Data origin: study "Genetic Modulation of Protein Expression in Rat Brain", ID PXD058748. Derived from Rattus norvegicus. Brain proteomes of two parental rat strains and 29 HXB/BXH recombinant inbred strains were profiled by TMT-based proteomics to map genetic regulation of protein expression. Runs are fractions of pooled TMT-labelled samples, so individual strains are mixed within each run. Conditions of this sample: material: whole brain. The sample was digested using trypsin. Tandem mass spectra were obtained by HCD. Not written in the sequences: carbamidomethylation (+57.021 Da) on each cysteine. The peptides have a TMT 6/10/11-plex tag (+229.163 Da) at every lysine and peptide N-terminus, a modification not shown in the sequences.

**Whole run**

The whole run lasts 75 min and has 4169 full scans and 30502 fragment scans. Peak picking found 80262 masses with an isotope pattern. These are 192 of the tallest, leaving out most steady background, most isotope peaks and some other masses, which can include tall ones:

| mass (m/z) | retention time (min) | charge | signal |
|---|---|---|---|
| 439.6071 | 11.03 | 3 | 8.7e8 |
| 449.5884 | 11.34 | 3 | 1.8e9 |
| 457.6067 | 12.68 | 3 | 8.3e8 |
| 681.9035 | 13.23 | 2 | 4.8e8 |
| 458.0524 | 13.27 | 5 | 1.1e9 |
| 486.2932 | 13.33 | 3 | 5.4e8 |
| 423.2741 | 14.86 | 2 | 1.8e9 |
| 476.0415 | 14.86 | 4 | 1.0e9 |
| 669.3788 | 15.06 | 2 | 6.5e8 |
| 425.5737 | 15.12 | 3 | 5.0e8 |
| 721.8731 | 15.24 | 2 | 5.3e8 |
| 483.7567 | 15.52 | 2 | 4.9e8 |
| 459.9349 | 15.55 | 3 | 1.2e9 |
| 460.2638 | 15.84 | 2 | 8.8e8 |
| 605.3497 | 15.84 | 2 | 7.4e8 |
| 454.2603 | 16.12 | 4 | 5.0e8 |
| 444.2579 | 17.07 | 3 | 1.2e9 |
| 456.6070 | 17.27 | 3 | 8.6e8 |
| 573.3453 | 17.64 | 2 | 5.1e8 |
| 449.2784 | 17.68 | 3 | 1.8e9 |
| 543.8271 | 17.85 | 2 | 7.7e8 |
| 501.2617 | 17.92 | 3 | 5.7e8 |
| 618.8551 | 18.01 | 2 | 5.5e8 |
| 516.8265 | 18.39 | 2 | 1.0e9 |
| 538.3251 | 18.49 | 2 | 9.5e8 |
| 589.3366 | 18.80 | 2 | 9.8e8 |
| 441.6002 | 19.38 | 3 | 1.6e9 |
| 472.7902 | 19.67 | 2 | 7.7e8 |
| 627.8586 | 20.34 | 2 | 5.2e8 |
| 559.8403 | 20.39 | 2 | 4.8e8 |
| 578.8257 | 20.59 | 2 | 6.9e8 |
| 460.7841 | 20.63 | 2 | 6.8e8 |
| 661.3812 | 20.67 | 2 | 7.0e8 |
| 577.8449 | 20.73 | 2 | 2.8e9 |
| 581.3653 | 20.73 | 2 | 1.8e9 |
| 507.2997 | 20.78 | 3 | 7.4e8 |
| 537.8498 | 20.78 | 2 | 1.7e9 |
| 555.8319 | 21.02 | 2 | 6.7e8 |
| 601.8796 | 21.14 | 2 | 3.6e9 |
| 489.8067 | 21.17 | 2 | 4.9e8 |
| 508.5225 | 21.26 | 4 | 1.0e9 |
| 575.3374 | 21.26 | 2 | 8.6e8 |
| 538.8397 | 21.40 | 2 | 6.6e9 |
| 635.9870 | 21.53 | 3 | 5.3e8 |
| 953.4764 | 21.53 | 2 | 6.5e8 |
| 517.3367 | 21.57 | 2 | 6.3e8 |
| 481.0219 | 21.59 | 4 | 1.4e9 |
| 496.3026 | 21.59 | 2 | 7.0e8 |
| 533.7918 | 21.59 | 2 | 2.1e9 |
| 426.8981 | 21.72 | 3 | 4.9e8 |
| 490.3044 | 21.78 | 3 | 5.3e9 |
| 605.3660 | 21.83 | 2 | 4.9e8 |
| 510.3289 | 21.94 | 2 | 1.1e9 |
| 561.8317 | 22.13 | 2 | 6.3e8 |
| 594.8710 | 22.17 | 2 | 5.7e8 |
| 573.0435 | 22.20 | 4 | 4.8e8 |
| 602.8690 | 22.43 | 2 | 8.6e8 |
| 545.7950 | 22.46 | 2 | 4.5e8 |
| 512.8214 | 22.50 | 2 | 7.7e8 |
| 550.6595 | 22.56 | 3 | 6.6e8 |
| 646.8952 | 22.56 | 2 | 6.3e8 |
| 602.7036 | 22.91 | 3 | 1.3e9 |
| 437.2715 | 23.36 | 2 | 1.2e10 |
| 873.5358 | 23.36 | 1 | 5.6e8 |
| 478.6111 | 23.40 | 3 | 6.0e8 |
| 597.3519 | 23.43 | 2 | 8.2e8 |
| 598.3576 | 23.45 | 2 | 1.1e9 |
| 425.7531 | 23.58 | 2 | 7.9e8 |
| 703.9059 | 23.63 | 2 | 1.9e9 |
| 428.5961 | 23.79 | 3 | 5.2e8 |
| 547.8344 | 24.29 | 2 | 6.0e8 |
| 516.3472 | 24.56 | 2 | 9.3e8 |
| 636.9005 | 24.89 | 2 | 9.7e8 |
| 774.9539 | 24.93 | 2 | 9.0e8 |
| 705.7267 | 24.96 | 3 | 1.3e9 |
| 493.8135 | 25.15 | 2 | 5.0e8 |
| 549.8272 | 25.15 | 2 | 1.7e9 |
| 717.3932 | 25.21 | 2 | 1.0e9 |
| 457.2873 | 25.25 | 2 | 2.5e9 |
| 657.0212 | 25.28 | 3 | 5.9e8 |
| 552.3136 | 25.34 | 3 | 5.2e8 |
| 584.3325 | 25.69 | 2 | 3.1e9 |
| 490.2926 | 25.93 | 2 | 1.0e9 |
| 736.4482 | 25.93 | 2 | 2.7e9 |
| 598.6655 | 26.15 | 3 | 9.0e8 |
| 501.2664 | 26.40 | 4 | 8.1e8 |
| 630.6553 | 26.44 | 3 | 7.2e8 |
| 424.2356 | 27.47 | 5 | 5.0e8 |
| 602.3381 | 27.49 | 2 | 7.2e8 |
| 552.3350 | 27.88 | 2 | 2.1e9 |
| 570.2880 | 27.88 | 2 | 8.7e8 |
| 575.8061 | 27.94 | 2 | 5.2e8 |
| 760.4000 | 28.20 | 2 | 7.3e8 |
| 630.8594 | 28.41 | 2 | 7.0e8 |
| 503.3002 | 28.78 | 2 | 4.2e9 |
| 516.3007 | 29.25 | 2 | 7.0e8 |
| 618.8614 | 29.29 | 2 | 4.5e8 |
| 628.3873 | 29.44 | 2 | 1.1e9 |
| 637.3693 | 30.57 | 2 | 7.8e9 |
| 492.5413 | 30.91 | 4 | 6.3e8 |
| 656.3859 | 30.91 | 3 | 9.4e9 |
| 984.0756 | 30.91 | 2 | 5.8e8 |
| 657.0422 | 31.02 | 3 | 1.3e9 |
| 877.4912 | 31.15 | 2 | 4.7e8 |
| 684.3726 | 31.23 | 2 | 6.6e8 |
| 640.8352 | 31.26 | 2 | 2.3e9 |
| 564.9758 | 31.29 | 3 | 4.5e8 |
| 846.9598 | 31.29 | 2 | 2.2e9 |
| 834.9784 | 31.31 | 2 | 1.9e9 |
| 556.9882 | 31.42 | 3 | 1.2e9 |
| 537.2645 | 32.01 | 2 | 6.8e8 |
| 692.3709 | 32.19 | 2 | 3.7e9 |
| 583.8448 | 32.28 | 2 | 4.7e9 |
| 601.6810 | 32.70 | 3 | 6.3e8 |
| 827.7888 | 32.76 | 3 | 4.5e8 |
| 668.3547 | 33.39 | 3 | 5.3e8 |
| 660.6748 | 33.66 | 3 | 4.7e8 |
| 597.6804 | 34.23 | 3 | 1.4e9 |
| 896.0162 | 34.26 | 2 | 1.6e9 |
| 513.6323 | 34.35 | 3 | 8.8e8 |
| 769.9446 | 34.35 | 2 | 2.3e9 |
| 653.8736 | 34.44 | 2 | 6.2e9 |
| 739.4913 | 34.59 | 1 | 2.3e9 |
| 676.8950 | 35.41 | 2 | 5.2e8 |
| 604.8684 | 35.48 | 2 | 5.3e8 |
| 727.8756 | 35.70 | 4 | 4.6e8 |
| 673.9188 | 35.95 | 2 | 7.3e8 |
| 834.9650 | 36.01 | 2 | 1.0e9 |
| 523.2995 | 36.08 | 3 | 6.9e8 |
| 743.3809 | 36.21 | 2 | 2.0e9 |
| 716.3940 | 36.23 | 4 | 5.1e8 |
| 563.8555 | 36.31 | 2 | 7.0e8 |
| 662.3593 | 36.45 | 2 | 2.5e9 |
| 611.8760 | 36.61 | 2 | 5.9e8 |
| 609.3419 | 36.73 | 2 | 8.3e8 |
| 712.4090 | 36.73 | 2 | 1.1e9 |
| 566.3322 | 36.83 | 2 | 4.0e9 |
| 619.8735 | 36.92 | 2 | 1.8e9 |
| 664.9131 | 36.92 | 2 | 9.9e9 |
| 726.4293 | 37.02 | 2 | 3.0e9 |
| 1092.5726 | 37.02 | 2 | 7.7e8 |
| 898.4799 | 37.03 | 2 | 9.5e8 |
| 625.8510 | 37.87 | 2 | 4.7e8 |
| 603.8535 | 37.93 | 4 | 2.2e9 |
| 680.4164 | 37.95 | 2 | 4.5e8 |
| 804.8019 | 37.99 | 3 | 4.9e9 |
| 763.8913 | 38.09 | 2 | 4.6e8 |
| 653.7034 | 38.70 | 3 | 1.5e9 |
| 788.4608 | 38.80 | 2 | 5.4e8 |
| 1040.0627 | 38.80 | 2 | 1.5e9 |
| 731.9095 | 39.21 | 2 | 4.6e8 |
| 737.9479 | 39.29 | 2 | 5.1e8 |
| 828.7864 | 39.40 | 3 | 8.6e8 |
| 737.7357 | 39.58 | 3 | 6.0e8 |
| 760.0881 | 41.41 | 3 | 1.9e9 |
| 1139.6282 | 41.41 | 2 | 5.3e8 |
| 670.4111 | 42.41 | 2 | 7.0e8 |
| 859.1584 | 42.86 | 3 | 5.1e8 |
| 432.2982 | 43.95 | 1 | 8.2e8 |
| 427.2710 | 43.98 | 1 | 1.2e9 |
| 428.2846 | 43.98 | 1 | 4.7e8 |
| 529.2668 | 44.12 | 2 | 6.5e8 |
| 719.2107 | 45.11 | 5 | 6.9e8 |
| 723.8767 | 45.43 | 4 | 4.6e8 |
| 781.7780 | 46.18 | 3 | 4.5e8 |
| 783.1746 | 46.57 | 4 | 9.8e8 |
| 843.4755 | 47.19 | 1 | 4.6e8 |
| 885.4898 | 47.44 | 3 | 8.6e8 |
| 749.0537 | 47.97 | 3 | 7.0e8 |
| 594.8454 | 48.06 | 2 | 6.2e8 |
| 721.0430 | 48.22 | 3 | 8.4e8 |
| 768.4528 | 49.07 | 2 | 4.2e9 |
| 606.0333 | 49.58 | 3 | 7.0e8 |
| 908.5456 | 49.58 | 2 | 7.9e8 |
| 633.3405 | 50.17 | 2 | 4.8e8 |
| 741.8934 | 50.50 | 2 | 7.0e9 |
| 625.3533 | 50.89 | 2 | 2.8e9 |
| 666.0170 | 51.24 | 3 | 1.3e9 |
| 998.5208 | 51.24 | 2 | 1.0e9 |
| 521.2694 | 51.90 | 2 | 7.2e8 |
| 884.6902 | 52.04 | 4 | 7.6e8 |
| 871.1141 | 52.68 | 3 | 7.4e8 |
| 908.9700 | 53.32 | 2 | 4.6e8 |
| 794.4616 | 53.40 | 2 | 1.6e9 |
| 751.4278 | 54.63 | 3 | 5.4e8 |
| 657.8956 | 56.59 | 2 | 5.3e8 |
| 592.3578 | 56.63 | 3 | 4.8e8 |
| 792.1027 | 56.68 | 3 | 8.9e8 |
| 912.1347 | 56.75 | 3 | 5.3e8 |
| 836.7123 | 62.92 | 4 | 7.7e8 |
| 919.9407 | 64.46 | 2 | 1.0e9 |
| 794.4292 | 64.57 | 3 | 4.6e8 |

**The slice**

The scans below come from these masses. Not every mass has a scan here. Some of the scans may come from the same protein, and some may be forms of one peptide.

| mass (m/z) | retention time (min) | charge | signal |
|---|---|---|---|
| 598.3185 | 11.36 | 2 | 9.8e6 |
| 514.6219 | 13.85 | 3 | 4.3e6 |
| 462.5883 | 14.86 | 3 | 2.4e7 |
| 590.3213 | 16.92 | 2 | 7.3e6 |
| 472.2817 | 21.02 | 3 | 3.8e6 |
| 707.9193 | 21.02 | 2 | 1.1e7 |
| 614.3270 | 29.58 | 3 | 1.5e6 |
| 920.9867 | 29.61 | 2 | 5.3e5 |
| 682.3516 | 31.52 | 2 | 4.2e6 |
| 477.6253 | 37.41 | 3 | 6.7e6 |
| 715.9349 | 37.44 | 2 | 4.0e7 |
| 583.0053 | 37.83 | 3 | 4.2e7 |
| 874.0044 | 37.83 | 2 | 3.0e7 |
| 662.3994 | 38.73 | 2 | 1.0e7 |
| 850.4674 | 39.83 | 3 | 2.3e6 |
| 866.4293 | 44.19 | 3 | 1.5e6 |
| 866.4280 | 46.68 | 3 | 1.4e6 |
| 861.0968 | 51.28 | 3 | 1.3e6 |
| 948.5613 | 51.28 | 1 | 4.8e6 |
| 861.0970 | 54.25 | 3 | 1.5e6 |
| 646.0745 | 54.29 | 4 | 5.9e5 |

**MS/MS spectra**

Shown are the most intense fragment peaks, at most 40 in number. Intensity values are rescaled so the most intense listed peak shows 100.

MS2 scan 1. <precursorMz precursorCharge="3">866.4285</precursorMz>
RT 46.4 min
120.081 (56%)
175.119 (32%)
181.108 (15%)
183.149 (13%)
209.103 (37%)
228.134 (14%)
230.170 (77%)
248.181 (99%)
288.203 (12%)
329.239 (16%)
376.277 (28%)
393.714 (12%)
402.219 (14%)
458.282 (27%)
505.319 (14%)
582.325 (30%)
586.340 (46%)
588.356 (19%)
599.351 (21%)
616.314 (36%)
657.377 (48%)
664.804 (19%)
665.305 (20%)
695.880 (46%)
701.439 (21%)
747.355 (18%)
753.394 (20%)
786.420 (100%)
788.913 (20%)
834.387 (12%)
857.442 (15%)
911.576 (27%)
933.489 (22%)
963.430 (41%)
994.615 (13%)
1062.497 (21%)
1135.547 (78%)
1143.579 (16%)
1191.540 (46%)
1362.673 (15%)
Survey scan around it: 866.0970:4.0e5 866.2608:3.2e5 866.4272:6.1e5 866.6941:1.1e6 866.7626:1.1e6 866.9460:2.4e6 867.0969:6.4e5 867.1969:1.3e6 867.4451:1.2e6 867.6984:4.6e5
Ion assignments: 120.08 -> immonium F, 230.17 -> intact tag, 376.28 -> y(1), 402.22 -> b(2), 505.32 -> y(2), 588.36 -> y(3)-CH4SO, 616.31 -> b(4), 664.80 -> b(10)²⁺, 665.31 -> b(10)²⁺ iso1, 701.44 -> y(4)-CH4SO, 747.36 -> b(5), 834.39 -> b(6), 911.58 -> y(6)-CH4SO, 963.43 -> b(7), 1062.50 -> b(8), 1191.54 -> b(9)
ID: GDVDMSEVEHFM(ox)PILM(ox)EK - 99%

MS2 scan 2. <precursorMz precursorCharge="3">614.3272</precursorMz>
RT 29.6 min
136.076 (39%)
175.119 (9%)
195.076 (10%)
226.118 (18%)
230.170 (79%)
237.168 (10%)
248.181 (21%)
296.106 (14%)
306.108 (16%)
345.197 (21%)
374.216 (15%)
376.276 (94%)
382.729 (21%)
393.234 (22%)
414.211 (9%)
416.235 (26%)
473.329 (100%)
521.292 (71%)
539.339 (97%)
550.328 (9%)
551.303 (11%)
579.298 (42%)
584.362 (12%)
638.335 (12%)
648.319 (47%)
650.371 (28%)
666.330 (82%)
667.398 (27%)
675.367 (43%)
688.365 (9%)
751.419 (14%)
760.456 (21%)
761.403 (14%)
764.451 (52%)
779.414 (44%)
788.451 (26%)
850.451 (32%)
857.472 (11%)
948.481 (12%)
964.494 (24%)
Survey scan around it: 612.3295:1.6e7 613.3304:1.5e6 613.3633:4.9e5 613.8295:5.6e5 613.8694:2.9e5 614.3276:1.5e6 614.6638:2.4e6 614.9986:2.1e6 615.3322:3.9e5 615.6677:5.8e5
Ion assignments: 136.08 -> immonium Y, 230.17 -> intact tag, 237.17 -> y(2)²⁺, 376.28 -> y(1), 393.23 -> b(1), 473.33 -> y(2), 521.29 -> b(2), 584.36 -> y(3)-NH3, 675.37 -> b(4), 760.46 -> a(5), 788.45 -> b(5), 948.48 -> b(6)
ID: YQPGLCYEQPK - 95%

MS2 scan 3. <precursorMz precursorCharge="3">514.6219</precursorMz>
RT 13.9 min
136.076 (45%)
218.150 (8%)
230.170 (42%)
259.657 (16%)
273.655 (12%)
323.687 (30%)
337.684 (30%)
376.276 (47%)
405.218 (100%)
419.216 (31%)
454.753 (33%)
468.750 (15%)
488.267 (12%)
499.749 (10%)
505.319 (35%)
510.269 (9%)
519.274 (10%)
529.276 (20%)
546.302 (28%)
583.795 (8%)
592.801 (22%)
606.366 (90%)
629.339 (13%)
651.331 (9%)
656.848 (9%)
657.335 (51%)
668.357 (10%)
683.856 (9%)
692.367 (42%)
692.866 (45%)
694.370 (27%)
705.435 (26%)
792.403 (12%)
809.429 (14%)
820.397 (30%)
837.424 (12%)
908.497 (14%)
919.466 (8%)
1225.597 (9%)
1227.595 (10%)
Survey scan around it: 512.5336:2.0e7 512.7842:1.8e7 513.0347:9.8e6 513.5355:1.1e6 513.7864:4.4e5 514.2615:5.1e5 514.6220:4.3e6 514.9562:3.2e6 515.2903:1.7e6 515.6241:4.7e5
Ion assignments: 136.08 -> immonium Y, 230.17 -> intact tag, 273.66 -> b(2)²⁺, 337.68 -> b(3)²⁺, 376.28 -> y(1), 419.22 -> b(4)²⁺, 468.75 -> b(5)²⁺, 505.32 -> y(2), 510.27 -> b(6)-H2O²⁺, 519.27 -> b(6)²⁺, 529.28 -> b(2)-NH3, 546.30 -> b(2), 583.80 -> b(7)²⁺, 606.37 -> y(3), 657.34 -> b(3)-NH3, 705.44 -> y(4), 809.43 -> a(4), 820.40 -> b(4)-NH3, 837.42 -> b(4), 919.47 -> b(5)-NH3
ID: RCQYVTEK - 99%

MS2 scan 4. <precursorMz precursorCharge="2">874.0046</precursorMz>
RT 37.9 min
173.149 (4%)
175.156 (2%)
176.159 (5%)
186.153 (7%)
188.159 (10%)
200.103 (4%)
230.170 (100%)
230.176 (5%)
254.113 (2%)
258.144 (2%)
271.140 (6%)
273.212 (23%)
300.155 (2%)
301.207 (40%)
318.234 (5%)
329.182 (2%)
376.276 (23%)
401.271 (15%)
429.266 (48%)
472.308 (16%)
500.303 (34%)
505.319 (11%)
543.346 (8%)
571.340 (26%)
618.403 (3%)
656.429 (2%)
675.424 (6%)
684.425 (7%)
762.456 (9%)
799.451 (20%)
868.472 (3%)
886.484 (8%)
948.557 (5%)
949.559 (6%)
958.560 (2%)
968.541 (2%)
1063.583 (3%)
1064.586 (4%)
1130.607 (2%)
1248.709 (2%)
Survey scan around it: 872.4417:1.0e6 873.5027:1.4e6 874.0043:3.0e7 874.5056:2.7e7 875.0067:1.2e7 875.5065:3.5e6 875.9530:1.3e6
Ion assignments: 200.10 -> int QA, 230.17 -> intact tag, 258.14 -> int SGL, 271.14 -> int QAA, 273.21 -> a(1), 300.16 -> int ALD, 301.21 -> b(1), 376.28 -> y(1), 401.27 -> a(2), 429.27 -> b(2), 472.31 -> a(3), 500.30 -> b(3), 505.32 -> y(2), 543.35 -> a(4), 571.34 -> b(4), 618.40 -> y(3), 656.43 -> a(5), 675.42 -> y(4), 684.43 -> b(5), 762.46 -> y(5), 799.45 -> b(6), 868.47 -> b(7)-H2O, 886.48 -> b(7), 948.56 -> y(7), 949.56 -> y(7) iso1, 1063.58 -> y(8)
ID: AQAALDSVSGLEK - 99%

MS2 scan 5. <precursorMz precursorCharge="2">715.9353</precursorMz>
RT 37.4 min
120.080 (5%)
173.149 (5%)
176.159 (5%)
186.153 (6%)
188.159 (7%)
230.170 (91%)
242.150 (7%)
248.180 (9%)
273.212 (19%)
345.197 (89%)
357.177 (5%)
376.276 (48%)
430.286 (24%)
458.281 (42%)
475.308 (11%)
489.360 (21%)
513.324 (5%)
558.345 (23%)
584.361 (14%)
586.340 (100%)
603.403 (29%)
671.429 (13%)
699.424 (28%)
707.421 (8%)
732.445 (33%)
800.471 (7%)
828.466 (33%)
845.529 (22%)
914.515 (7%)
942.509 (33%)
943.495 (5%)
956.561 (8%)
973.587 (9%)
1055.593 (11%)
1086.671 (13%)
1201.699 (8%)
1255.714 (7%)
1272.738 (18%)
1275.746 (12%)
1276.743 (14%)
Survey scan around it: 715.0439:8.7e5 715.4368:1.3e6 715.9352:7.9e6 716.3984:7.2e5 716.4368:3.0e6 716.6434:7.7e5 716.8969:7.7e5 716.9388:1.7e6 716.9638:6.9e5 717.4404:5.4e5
Ion assignments: 230.17 -> intact tag, 242.15 -> int LQ, 345.20 -> b(1), 357.18 -> int IEN, 376.28 -> y(1), 430.29 -> a(2), 458.28 -> b(2), 489.36 -> y(2), 558.35 -> a(3), 586.34 -> b(3), 603.40 -> y(3), 671.43 -> a(4), 699.42 -> b(4), 707.42 -> parent-NH3²⁺, 732.45 -> y(4), 800.47 -> a(5), 828.47 -> b(5), 845.53 -> y(5), 914.52 -> a(6), 942.51 -> b(6), 956.56 -> y(6)-NH3, 973.59 -> y(6), 1055.59 -> b(7), 1086.67 -> y(7)
ID: DLQIENLK - 99%

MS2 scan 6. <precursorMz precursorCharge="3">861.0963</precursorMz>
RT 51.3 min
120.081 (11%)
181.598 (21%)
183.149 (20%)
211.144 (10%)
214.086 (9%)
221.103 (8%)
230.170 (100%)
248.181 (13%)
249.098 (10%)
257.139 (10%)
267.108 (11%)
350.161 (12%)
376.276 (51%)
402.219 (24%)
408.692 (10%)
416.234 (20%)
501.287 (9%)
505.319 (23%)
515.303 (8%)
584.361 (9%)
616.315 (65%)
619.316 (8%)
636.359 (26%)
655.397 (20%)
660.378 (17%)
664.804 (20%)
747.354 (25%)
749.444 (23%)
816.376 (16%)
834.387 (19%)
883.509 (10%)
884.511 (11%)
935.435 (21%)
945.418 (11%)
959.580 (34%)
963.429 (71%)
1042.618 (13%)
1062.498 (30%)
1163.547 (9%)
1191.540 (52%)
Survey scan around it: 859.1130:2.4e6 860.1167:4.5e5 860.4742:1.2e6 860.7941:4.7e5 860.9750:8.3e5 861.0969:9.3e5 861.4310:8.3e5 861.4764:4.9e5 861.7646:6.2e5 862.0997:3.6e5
Compared with scan 1, this peptide measures about 16.00 Da lighter. The peaks in common include that scan's b(5), b(6), b(7), b(8), b(9), b(10)²⁺, y(1) and y(2).
Ion assignments: 120.08 -> immonium F, 183.15 -> int PI-CO, 211.14 -> int PI, 230.17 -> intact tag, 249.10 -> int EH-H2O, 267.11 -> int EH, 376.28 -> y(1), 402.22 -> b(2), 501.29 -> b(3), 505.32 -> y(2), 616.32 -> b(4), 636.36 -> y(3), 664.80 -> b(10)²⁺, 747.35 -> b(5), 749.44 -> y(4), 816.38 -> b(6)-H2O, 834.39 -> b(6), 935.44 -> a(7), 945.42 -> b(7)-H2O, 959.58 -> y(6), 963.43 -> b(7), 1042.62 -> y(7)-CH4SO, 1062.50 -> b(8), 1163.55 -> a(9), 1191.54 -> b(9)
ID: GDVDMSEVEHFM(ox)PILMEK - 99%

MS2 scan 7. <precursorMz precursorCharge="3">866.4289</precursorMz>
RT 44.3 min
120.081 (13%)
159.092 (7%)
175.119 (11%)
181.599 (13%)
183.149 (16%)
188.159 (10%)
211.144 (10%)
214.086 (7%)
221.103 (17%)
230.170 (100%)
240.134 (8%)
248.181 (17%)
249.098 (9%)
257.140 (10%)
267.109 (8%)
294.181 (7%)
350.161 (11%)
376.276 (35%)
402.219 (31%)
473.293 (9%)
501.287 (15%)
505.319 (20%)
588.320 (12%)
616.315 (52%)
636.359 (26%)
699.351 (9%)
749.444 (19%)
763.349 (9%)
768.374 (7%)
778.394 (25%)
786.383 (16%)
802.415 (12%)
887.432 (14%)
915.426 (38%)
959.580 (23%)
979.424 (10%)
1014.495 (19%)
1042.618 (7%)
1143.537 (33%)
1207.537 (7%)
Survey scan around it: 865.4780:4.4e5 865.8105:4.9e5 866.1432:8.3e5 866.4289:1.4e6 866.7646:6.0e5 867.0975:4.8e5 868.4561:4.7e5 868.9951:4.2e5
The same precursor as scan 1, but 2 min earlier. A modification may sit on another residue here, which would move the fragments between the two sites. Shared peaks include that scan's b(2), b(4), y(1) and y(2).
Ion assignments: 120.08 -> immonium F, 230.17 -> intact tag, 376.28 -> y(1), 402.22 -> b(2), 473.29 -> a(3), 501.29 -> b(3), 505.32 -> y(2), 588.32 -> a(4), 616.32 -> b(4), 636.36 -> y(3), 699.35 -> b(5)-CH4SO, 749.44 -> y(4), 763.35 -> b(5), 786.38 -> b(6)-CH4SO, 915.43 -> b(7)-CH4SO, 959.58 -> y(6), 979.42 -> b(7), 1014.50 -> b(8)-CH4SO, 1042.62 -> y(7)-CH4SO, 1143.54 -> b(9)-CH4SO, 1207.54 -> b(9)
ID: GDVDM(ox)SEVEHFM(ox)PILMEK - 99%

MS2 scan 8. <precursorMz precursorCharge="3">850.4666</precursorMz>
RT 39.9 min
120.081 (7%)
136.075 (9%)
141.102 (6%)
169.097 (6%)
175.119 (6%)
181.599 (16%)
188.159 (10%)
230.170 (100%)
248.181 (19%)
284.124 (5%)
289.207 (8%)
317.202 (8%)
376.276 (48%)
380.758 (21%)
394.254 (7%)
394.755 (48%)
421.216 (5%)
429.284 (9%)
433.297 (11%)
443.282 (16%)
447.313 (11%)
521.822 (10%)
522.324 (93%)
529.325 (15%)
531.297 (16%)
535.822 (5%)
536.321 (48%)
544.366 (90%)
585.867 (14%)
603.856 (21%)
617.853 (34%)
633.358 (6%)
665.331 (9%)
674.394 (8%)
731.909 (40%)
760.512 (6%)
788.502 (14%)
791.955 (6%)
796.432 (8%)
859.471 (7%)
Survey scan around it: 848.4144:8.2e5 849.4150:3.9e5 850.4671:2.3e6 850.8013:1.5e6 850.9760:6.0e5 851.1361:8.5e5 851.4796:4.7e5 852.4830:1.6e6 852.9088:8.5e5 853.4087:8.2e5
Ion assignments: 136.08 -> immonium Y, 141.10 -> int PA-CO, 169.10 -> int PA, 230.17 -> intact tag, 284.12 -> int DPA, 289.21 -> a(1), 317.20 -> b(1), 376.28 -> y(1), 394.76 -> b(3)²⁺, 443.28 -> b(4)²⁺, 447.31 -> y(2), 536.32 -> b(5)²⁺, 544.37 -> y(3), 617.85 -> b(6)²⁺, 674.39 -> b(7)²⁺, 731.91 -> b(8)²⁺, 760.51 -> a(3), 788.50 -> b(3), 796.43 -> b(9)²⁺, 859.47 -> y(6)
ID: SKNPWYIDEVAEDPAK - 99%

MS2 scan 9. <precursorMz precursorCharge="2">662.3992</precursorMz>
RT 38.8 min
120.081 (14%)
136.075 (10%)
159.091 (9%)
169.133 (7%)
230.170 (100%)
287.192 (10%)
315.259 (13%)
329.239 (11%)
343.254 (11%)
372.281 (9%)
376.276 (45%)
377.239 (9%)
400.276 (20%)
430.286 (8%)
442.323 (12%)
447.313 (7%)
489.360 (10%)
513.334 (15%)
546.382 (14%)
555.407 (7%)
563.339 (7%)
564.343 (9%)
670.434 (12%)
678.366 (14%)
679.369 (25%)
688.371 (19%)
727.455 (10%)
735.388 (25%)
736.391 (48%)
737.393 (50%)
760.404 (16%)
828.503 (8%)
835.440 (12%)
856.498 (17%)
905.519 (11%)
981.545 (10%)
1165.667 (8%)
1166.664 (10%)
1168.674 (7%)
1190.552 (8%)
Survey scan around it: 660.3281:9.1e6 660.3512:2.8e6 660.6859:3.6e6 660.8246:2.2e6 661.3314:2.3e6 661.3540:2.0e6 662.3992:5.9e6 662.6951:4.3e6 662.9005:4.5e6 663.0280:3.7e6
Ion assignments: 120.08 -> immonium F, 230.17 -> intact tag, 315.26 -> a(1), 343.25 -> b(1), 376.28 -> y(1), 430.29 -> b(2), 489.36 -> y(2), 688.37 -> b(4), 835.44 -> b(5), 981.55 -> y(6)
ID: ISEEFLK - 99%
Likely co-fragmented peptide: VLLDGEPIGAYDHK, charge 3, m/z 662.37; its peaks: 442.32 -> b(2), 513.33 -> y(2), 555.41 -> b(3), 670.43 -> b(4), 727.46 -> b(5), 856.50 -> b(6)

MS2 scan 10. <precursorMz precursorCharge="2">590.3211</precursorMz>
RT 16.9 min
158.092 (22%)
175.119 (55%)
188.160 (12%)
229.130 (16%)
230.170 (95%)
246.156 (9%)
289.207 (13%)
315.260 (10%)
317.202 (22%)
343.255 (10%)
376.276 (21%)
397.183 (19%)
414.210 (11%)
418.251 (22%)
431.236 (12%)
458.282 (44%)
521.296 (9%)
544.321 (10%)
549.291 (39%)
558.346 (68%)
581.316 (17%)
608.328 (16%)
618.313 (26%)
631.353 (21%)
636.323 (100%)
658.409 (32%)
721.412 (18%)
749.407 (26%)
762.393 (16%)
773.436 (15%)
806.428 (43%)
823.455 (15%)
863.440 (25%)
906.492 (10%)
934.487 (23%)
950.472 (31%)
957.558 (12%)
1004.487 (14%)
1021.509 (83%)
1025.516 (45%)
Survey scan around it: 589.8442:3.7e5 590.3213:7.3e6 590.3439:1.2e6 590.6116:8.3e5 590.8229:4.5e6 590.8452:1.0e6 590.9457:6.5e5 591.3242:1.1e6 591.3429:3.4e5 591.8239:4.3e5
Ion assignments: 158.09 -> y(1)-NH3, 175.12 -> y(1), 229.13 -> y(2)-NH3, 230.17 -> intact tag, 246.16 -> y(2), 289.21 -> a(1), 317.20 -> b(1), 414.21 -> y(4)-NH3, 418.25 -> b(2), 431.24 -> y(4), 521.30 -> a(3), 544.32 -> y(5), 549.29 -> b(3), 581.32 -> parent-H2O²⁺, 608.33 -> a(4), 618.31 -> b(4)-H2O, 631.35 -> y(6), 636.32 -> b(4), 721.41 -> a(5), 749.41 -> b(5), 762.39 -> y(7), 806.43 -> b(6), 863.44 -> y(8), 906.49 -> a(7), 934.49 -> b(7)
ID: STMSIGQAR - 99%

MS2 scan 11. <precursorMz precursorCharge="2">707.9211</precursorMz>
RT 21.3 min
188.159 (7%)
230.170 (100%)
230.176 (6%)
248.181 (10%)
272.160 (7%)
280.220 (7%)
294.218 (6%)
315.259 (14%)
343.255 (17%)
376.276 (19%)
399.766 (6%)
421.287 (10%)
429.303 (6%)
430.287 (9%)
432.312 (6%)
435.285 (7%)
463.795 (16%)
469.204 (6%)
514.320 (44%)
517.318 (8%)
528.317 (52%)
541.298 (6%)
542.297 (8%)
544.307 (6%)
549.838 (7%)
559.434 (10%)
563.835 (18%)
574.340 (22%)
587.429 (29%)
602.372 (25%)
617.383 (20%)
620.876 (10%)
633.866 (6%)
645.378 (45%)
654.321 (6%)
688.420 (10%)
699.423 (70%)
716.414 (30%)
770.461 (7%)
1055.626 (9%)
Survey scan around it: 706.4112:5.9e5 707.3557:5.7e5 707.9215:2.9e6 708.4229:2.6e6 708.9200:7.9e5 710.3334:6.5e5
Ion assignments: 230.17 -> intact tag, 315.26 -> a(1), 343.26 -> b(1), 376.28 -> y(1), 430.29 -> b(2), 517.32 -> b(3), 574.34 -> b(4), 602.37 -> y(3), 617.38 -> a(5), 645.38 -> b(5), 688.42 -> a(6), 699.42 -> y(4), 716.41 -> b(6), 770.46 -> y(5)
ID: LSSGAAPPEK - 99%

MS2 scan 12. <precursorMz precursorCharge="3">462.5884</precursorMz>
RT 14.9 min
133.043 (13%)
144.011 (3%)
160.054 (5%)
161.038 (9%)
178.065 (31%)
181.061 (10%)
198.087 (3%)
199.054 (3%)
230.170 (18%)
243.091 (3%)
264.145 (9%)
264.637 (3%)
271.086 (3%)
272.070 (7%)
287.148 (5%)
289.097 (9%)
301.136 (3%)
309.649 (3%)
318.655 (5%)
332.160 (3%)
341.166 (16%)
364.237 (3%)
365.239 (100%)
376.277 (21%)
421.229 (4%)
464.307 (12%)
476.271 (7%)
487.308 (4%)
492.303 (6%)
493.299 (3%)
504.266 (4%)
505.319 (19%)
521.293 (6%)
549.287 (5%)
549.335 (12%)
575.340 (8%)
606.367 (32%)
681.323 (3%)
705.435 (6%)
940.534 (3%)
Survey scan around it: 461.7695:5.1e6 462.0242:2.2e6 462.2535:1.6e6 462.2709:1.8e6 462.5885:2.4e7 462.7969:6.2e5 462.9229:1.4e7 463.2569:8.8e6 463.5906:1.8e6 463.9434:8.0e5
Against scan 3, this peptide measures about 156.10 Da lighter. Recurring here: that scan's y(1), y(2), y(3) and y(4). Moved by the same mass: that scan's b(4) to 681.32 (b(3) here).
Ion assignments: 133.04 -> immonium C(cam), 230.17 -> intact tag, 376.28 -> y(1), 487.31 -> y(2)-H2O, 505.32 -> y(2), 606.37 -> y(3), 681.32 -> b(3), 705.44 -> y(4)
ID: CQYVTEK - 95%

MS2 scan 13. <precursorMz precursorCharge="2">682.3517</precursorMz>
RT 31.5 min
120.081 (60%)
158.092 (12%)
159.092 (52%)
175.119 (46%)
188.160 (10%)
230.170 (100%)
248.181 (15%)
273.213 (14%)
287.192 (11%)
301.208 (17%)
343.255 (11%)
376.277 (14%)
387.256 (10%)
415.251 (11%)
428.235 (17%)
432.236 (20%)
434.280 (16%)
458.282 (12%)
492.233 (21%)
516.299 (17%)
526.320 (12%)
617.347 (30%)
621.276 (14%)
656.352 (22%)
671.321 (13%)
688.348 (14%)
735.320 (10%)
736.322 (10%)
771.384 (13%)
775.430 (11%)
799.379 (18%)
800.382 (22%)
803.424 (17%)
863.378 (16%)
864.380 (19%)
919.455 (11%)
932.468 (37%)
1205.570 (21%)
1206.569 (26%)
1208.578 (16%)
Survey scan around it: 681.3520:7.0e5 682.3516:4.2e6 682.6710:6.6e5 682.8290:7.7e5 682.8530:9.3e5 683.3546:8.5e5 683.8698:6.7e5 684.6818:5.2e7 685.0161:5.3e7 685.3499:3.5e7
Ion assignments: 158.09 -> y(1)-NH3, 159.09 -> immonium W, 175.12 -> y(1), 230.17 -> intact tag, 287.19 -> b(1), 387.26 -> a(2), 415.25 -> b(2), 432.24 -> y(3), 516.30 -> b(3), 617.35 -> b(4), 775.43 -> a(5), 803.42 -> b(5), 932.47 -> b(6)
ID: GQTTWEWAR - 99%

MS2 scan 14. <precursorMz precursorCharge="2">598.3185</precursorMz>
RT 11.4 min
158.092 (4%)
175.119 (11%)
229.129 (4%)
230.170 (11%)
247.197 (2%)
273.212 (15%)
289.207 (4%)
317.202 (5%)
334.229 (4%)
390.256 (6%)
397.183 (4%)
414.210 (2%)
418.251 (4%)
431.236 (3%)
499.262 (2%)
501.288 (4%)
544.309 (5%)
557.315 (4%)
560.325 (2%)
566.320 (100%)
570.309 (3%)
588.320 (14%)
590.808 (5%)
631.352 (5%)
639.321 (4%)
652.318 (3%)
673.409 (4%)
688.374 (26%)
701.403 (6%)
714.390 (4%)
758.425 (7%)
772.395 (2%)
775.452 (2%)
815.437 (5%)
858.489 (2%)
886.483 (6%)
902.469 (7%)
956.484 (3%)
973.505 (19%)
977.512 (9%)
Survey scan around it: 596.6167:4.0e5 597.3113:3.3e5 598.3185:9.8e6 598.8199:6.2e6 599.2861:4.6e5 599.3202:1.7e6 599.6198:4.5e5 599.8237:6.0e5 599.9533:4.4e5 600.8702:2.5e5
Compared with scan 10, this peptide measures about 15.99 Da heavier. The peaks in common include scan 10's b(1), b(2), y(1), y(4) and y(6). Shifted by that mass: that scan's b(4) to 652.32.
Ion assignments: 158.09 -> y(1)-NH3, 175.12 -> y(1), 229.13 -> y(2)-NH3, 230.17 -> intact tag, 289.21 -> a(1), 317.20 -> b(1), 390.26 -> a(2), 414.21 -> y(4)-NH3, 418.25 -> b(2), 431.24 -> y(4), 501.29 -> b(3)-CH4SO, 566.32 -> parent-CH4SO²⁺, 588.32 -> b(4)-CH4SO, 631.35 -> y(6), 652.32 -> b(4), 701.40 -> b(5)-CH4SO, 714.39 -> y(7)-CH4SO, 758.43 -> b(6)-CH4SO, 815.44 -> y(8)-CH4SO, 886.48 -> b(7)-CH4SO
ID: STM(ox)SIGQAR - 99%

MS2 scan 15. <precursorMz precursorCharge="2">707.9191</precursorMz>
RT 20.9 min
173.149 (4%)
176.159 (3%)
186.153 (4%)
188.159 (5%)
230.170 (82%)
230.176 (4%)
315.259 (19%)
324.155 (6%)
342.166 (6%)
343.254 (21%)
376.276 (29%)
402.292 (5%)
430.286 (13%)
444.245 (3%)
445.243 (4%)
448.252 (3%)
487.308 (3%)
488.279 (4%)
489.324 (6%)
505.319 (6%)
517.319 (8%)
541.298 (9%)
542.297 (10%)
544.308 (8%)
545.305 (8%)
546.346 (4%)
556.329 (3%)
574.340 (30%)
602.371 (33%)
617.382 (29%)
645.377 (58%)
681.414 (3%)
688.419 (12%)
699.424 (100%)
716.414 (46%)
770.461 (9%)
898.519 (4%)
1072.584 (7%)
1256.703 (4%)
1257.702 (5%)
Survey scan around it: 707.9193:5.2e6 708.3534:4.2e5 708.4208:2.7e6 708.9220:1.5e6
The same precursor as scan 11 and at about the same time. Recurring here: that scan's b(3), b(4), b(5), b(6), y(1), y(3), y(4) and y(5).
Ion assignments: 230.17 -> intact tag, 315.26 -> a(1), 324.16 -> int PPE, 343.25 -> b(1), 376.28 -> y(1), 402.29 -> a(2), 430.29 -> b(2), 487.31 -> y(2)-H2O, 489.32 -> a(3), 505.32 -> y(2), 517.32 -> b(3), 546.35 -> a(4), 556.33 -> b(4)-H2O, 574.34 -> b(4), 602.37 -> y(3), 617.38 -> a(5), 645.38 -> b(5), 681.41 -> y(4)-H2O, 688.42 -> a(6), 699.42 -> y(4), 716.41 -> b(6), 770.46 -> y(5), 898.52 -> y(7), 1072.58 -> y(9)
ID: LSSGAAPPEK - 99%

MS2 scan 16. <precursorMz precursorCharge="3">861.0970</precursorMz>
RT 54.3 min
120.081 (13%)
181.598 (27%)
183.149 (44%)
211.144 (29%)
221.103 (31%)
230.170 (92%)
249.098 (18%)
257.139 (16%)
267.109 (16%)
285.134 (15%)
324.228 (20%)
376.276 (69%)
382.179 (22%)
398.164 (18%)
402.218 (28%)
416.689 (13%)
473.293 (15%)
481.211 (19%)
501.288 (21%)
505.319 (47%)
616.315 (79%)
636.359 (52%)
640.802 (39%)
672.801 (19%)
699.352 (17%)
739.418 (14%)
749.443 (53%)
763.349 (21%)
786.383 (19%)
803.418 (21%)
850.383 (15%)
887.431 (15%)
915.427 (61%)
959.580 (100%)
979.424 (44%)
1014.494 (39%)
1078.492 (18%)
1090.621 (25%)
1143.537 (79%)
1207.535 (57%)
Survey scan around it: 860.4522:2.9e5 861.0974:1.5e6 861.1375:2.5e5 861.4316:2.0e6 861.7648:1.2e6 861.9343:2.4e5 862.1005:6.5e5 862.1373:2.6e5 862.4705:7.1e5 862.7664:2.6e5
Same precursor as scan 6, but 3 min later. A modification may sit on another residue here, which would move the fragments between the two sites. Shared peaks include scan 6's b(2), b(3), b(4), y(1), y(2), y(3), y(4) and y(6).
Ion assignments: 120.08 -> immonium F, 183.15 -> int PI-CO, 211.14 -> int PI, 230.17 -> intact tag, 249.10 -> int EH-H2O, 257.14 -> int HF-CO, 267.11 -> int EH, 285.13 -> int HF, 324.23 -> int PIL, 376.28 -> y(1), 402.22 -> b(2), 473.29 -> a(3), 501.29 -> b(3), 505.32 -> y(2), 616.32 -> b(4), 636.36 -> y(3), 672.80 -> b(10)²⁺, 699.35 -> b(5)-CH4SO, 749.44 -> y(4), 763.35 -> b(5), 786.38 -> b(6)-CH4SO, 850.38 -> b(6), 915.43 -> b(7)-CH4SO, 959.58 -> y(6), 979.42 -> b(7), 1014.49 -> b(8)-CH4SO, 1078.49 -> b(8), 1090.62 -> y(7), 1143.54 -> b(9)-CH4SO, 1207.54 -> b(9)
ID: GDVDM(ox)SEVEHFMPILMEK - 99%

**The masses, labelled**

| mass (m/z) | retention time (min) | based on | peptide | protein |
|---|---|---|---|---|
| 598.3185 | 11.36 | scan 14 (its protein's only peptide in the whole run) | STM(ox)SIGQAR | Gng3 (rests on one peptide) |
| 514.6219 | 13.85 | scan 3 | RCQYVTEK | Aldoa |
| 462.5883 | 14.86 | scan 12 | CQYVTEK | Aldoa |
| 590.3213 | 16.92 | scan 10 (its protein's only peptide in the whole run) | STMSIGQAR | Gng3 (rests on one peptide) |
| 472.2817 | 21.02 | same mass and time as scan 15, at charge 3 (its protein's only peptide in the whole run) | LSSGAAPPEK | Syap1 (rests on one peptide) |
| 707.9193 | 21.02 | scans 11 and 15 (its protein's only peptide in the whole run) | LSSGAAPPEK | Syap1 (rests on one peptide) |
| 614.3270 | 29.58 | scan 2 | YQPGLCYEQPK | Slc7a2 |
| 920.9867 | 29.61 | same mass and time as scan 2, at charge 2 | YQPGLCYEQPK | Slc7a2 |
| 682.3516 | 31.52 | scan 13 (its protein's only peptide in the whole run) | GQTTWEWAR | Zdhhc24 (rests on one peptide) |
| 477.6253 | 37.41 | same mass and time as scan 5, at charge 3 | DLQIENLK | Hip1r |
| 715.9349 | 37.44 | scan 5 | DLQIENLK | Hip1r |
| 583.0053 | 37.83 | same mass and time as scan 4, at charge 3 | AQAALDSVSGLEK | Hip1r |
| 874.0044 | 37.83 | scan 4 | AQAALDSVSGLEK | Hip1r |
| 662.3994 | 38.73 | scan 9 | ISEEFLK | Slc7a2 |
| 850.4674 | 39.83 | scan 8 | SKNPWYIDEVAEDPAK | Cyld |
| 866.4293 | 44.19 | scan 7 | GDVDM(ox)SEVEHFM(ox)PILMEK | Ap1m1 |
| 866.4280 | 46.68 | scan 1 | GDVDMSEVEHFM(ox)PILM(ox)EK | Ap1m1 |
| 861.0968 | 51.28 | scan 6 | GDVDMSEVEHFM(ox)PILMEK | Ap1m1 |
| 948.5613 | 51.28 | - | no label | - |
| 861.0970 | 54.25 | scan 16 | GDVDM(ox)SEVEHFMPILMEK | Ap1m1 |
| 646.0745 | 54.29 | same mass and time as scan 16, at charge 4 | GDVDM(ox)SEVEHFMPILMEK | Ap1m1 |

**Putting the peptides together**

- Scans 2 and 9: 2 peptides of Cationic amino acid transporter 2 (Slc7a2, B5D5N9). These scans cover residues 220-226 and 433-443 of its 657 residues.
- Scans 3 and 12: 2 peptides of Fructose-bisphosphate aldolase A (Aldoa, P05065). These scans cover residues 201-208 of its 364 residues.
- Scans 4 and 5: 2 peptides of Huntingtin-interacting protein 1-related protein (Hip1r, Q99PW9). These scans cover residues 366-373 and 672-684 of its 1079 residues.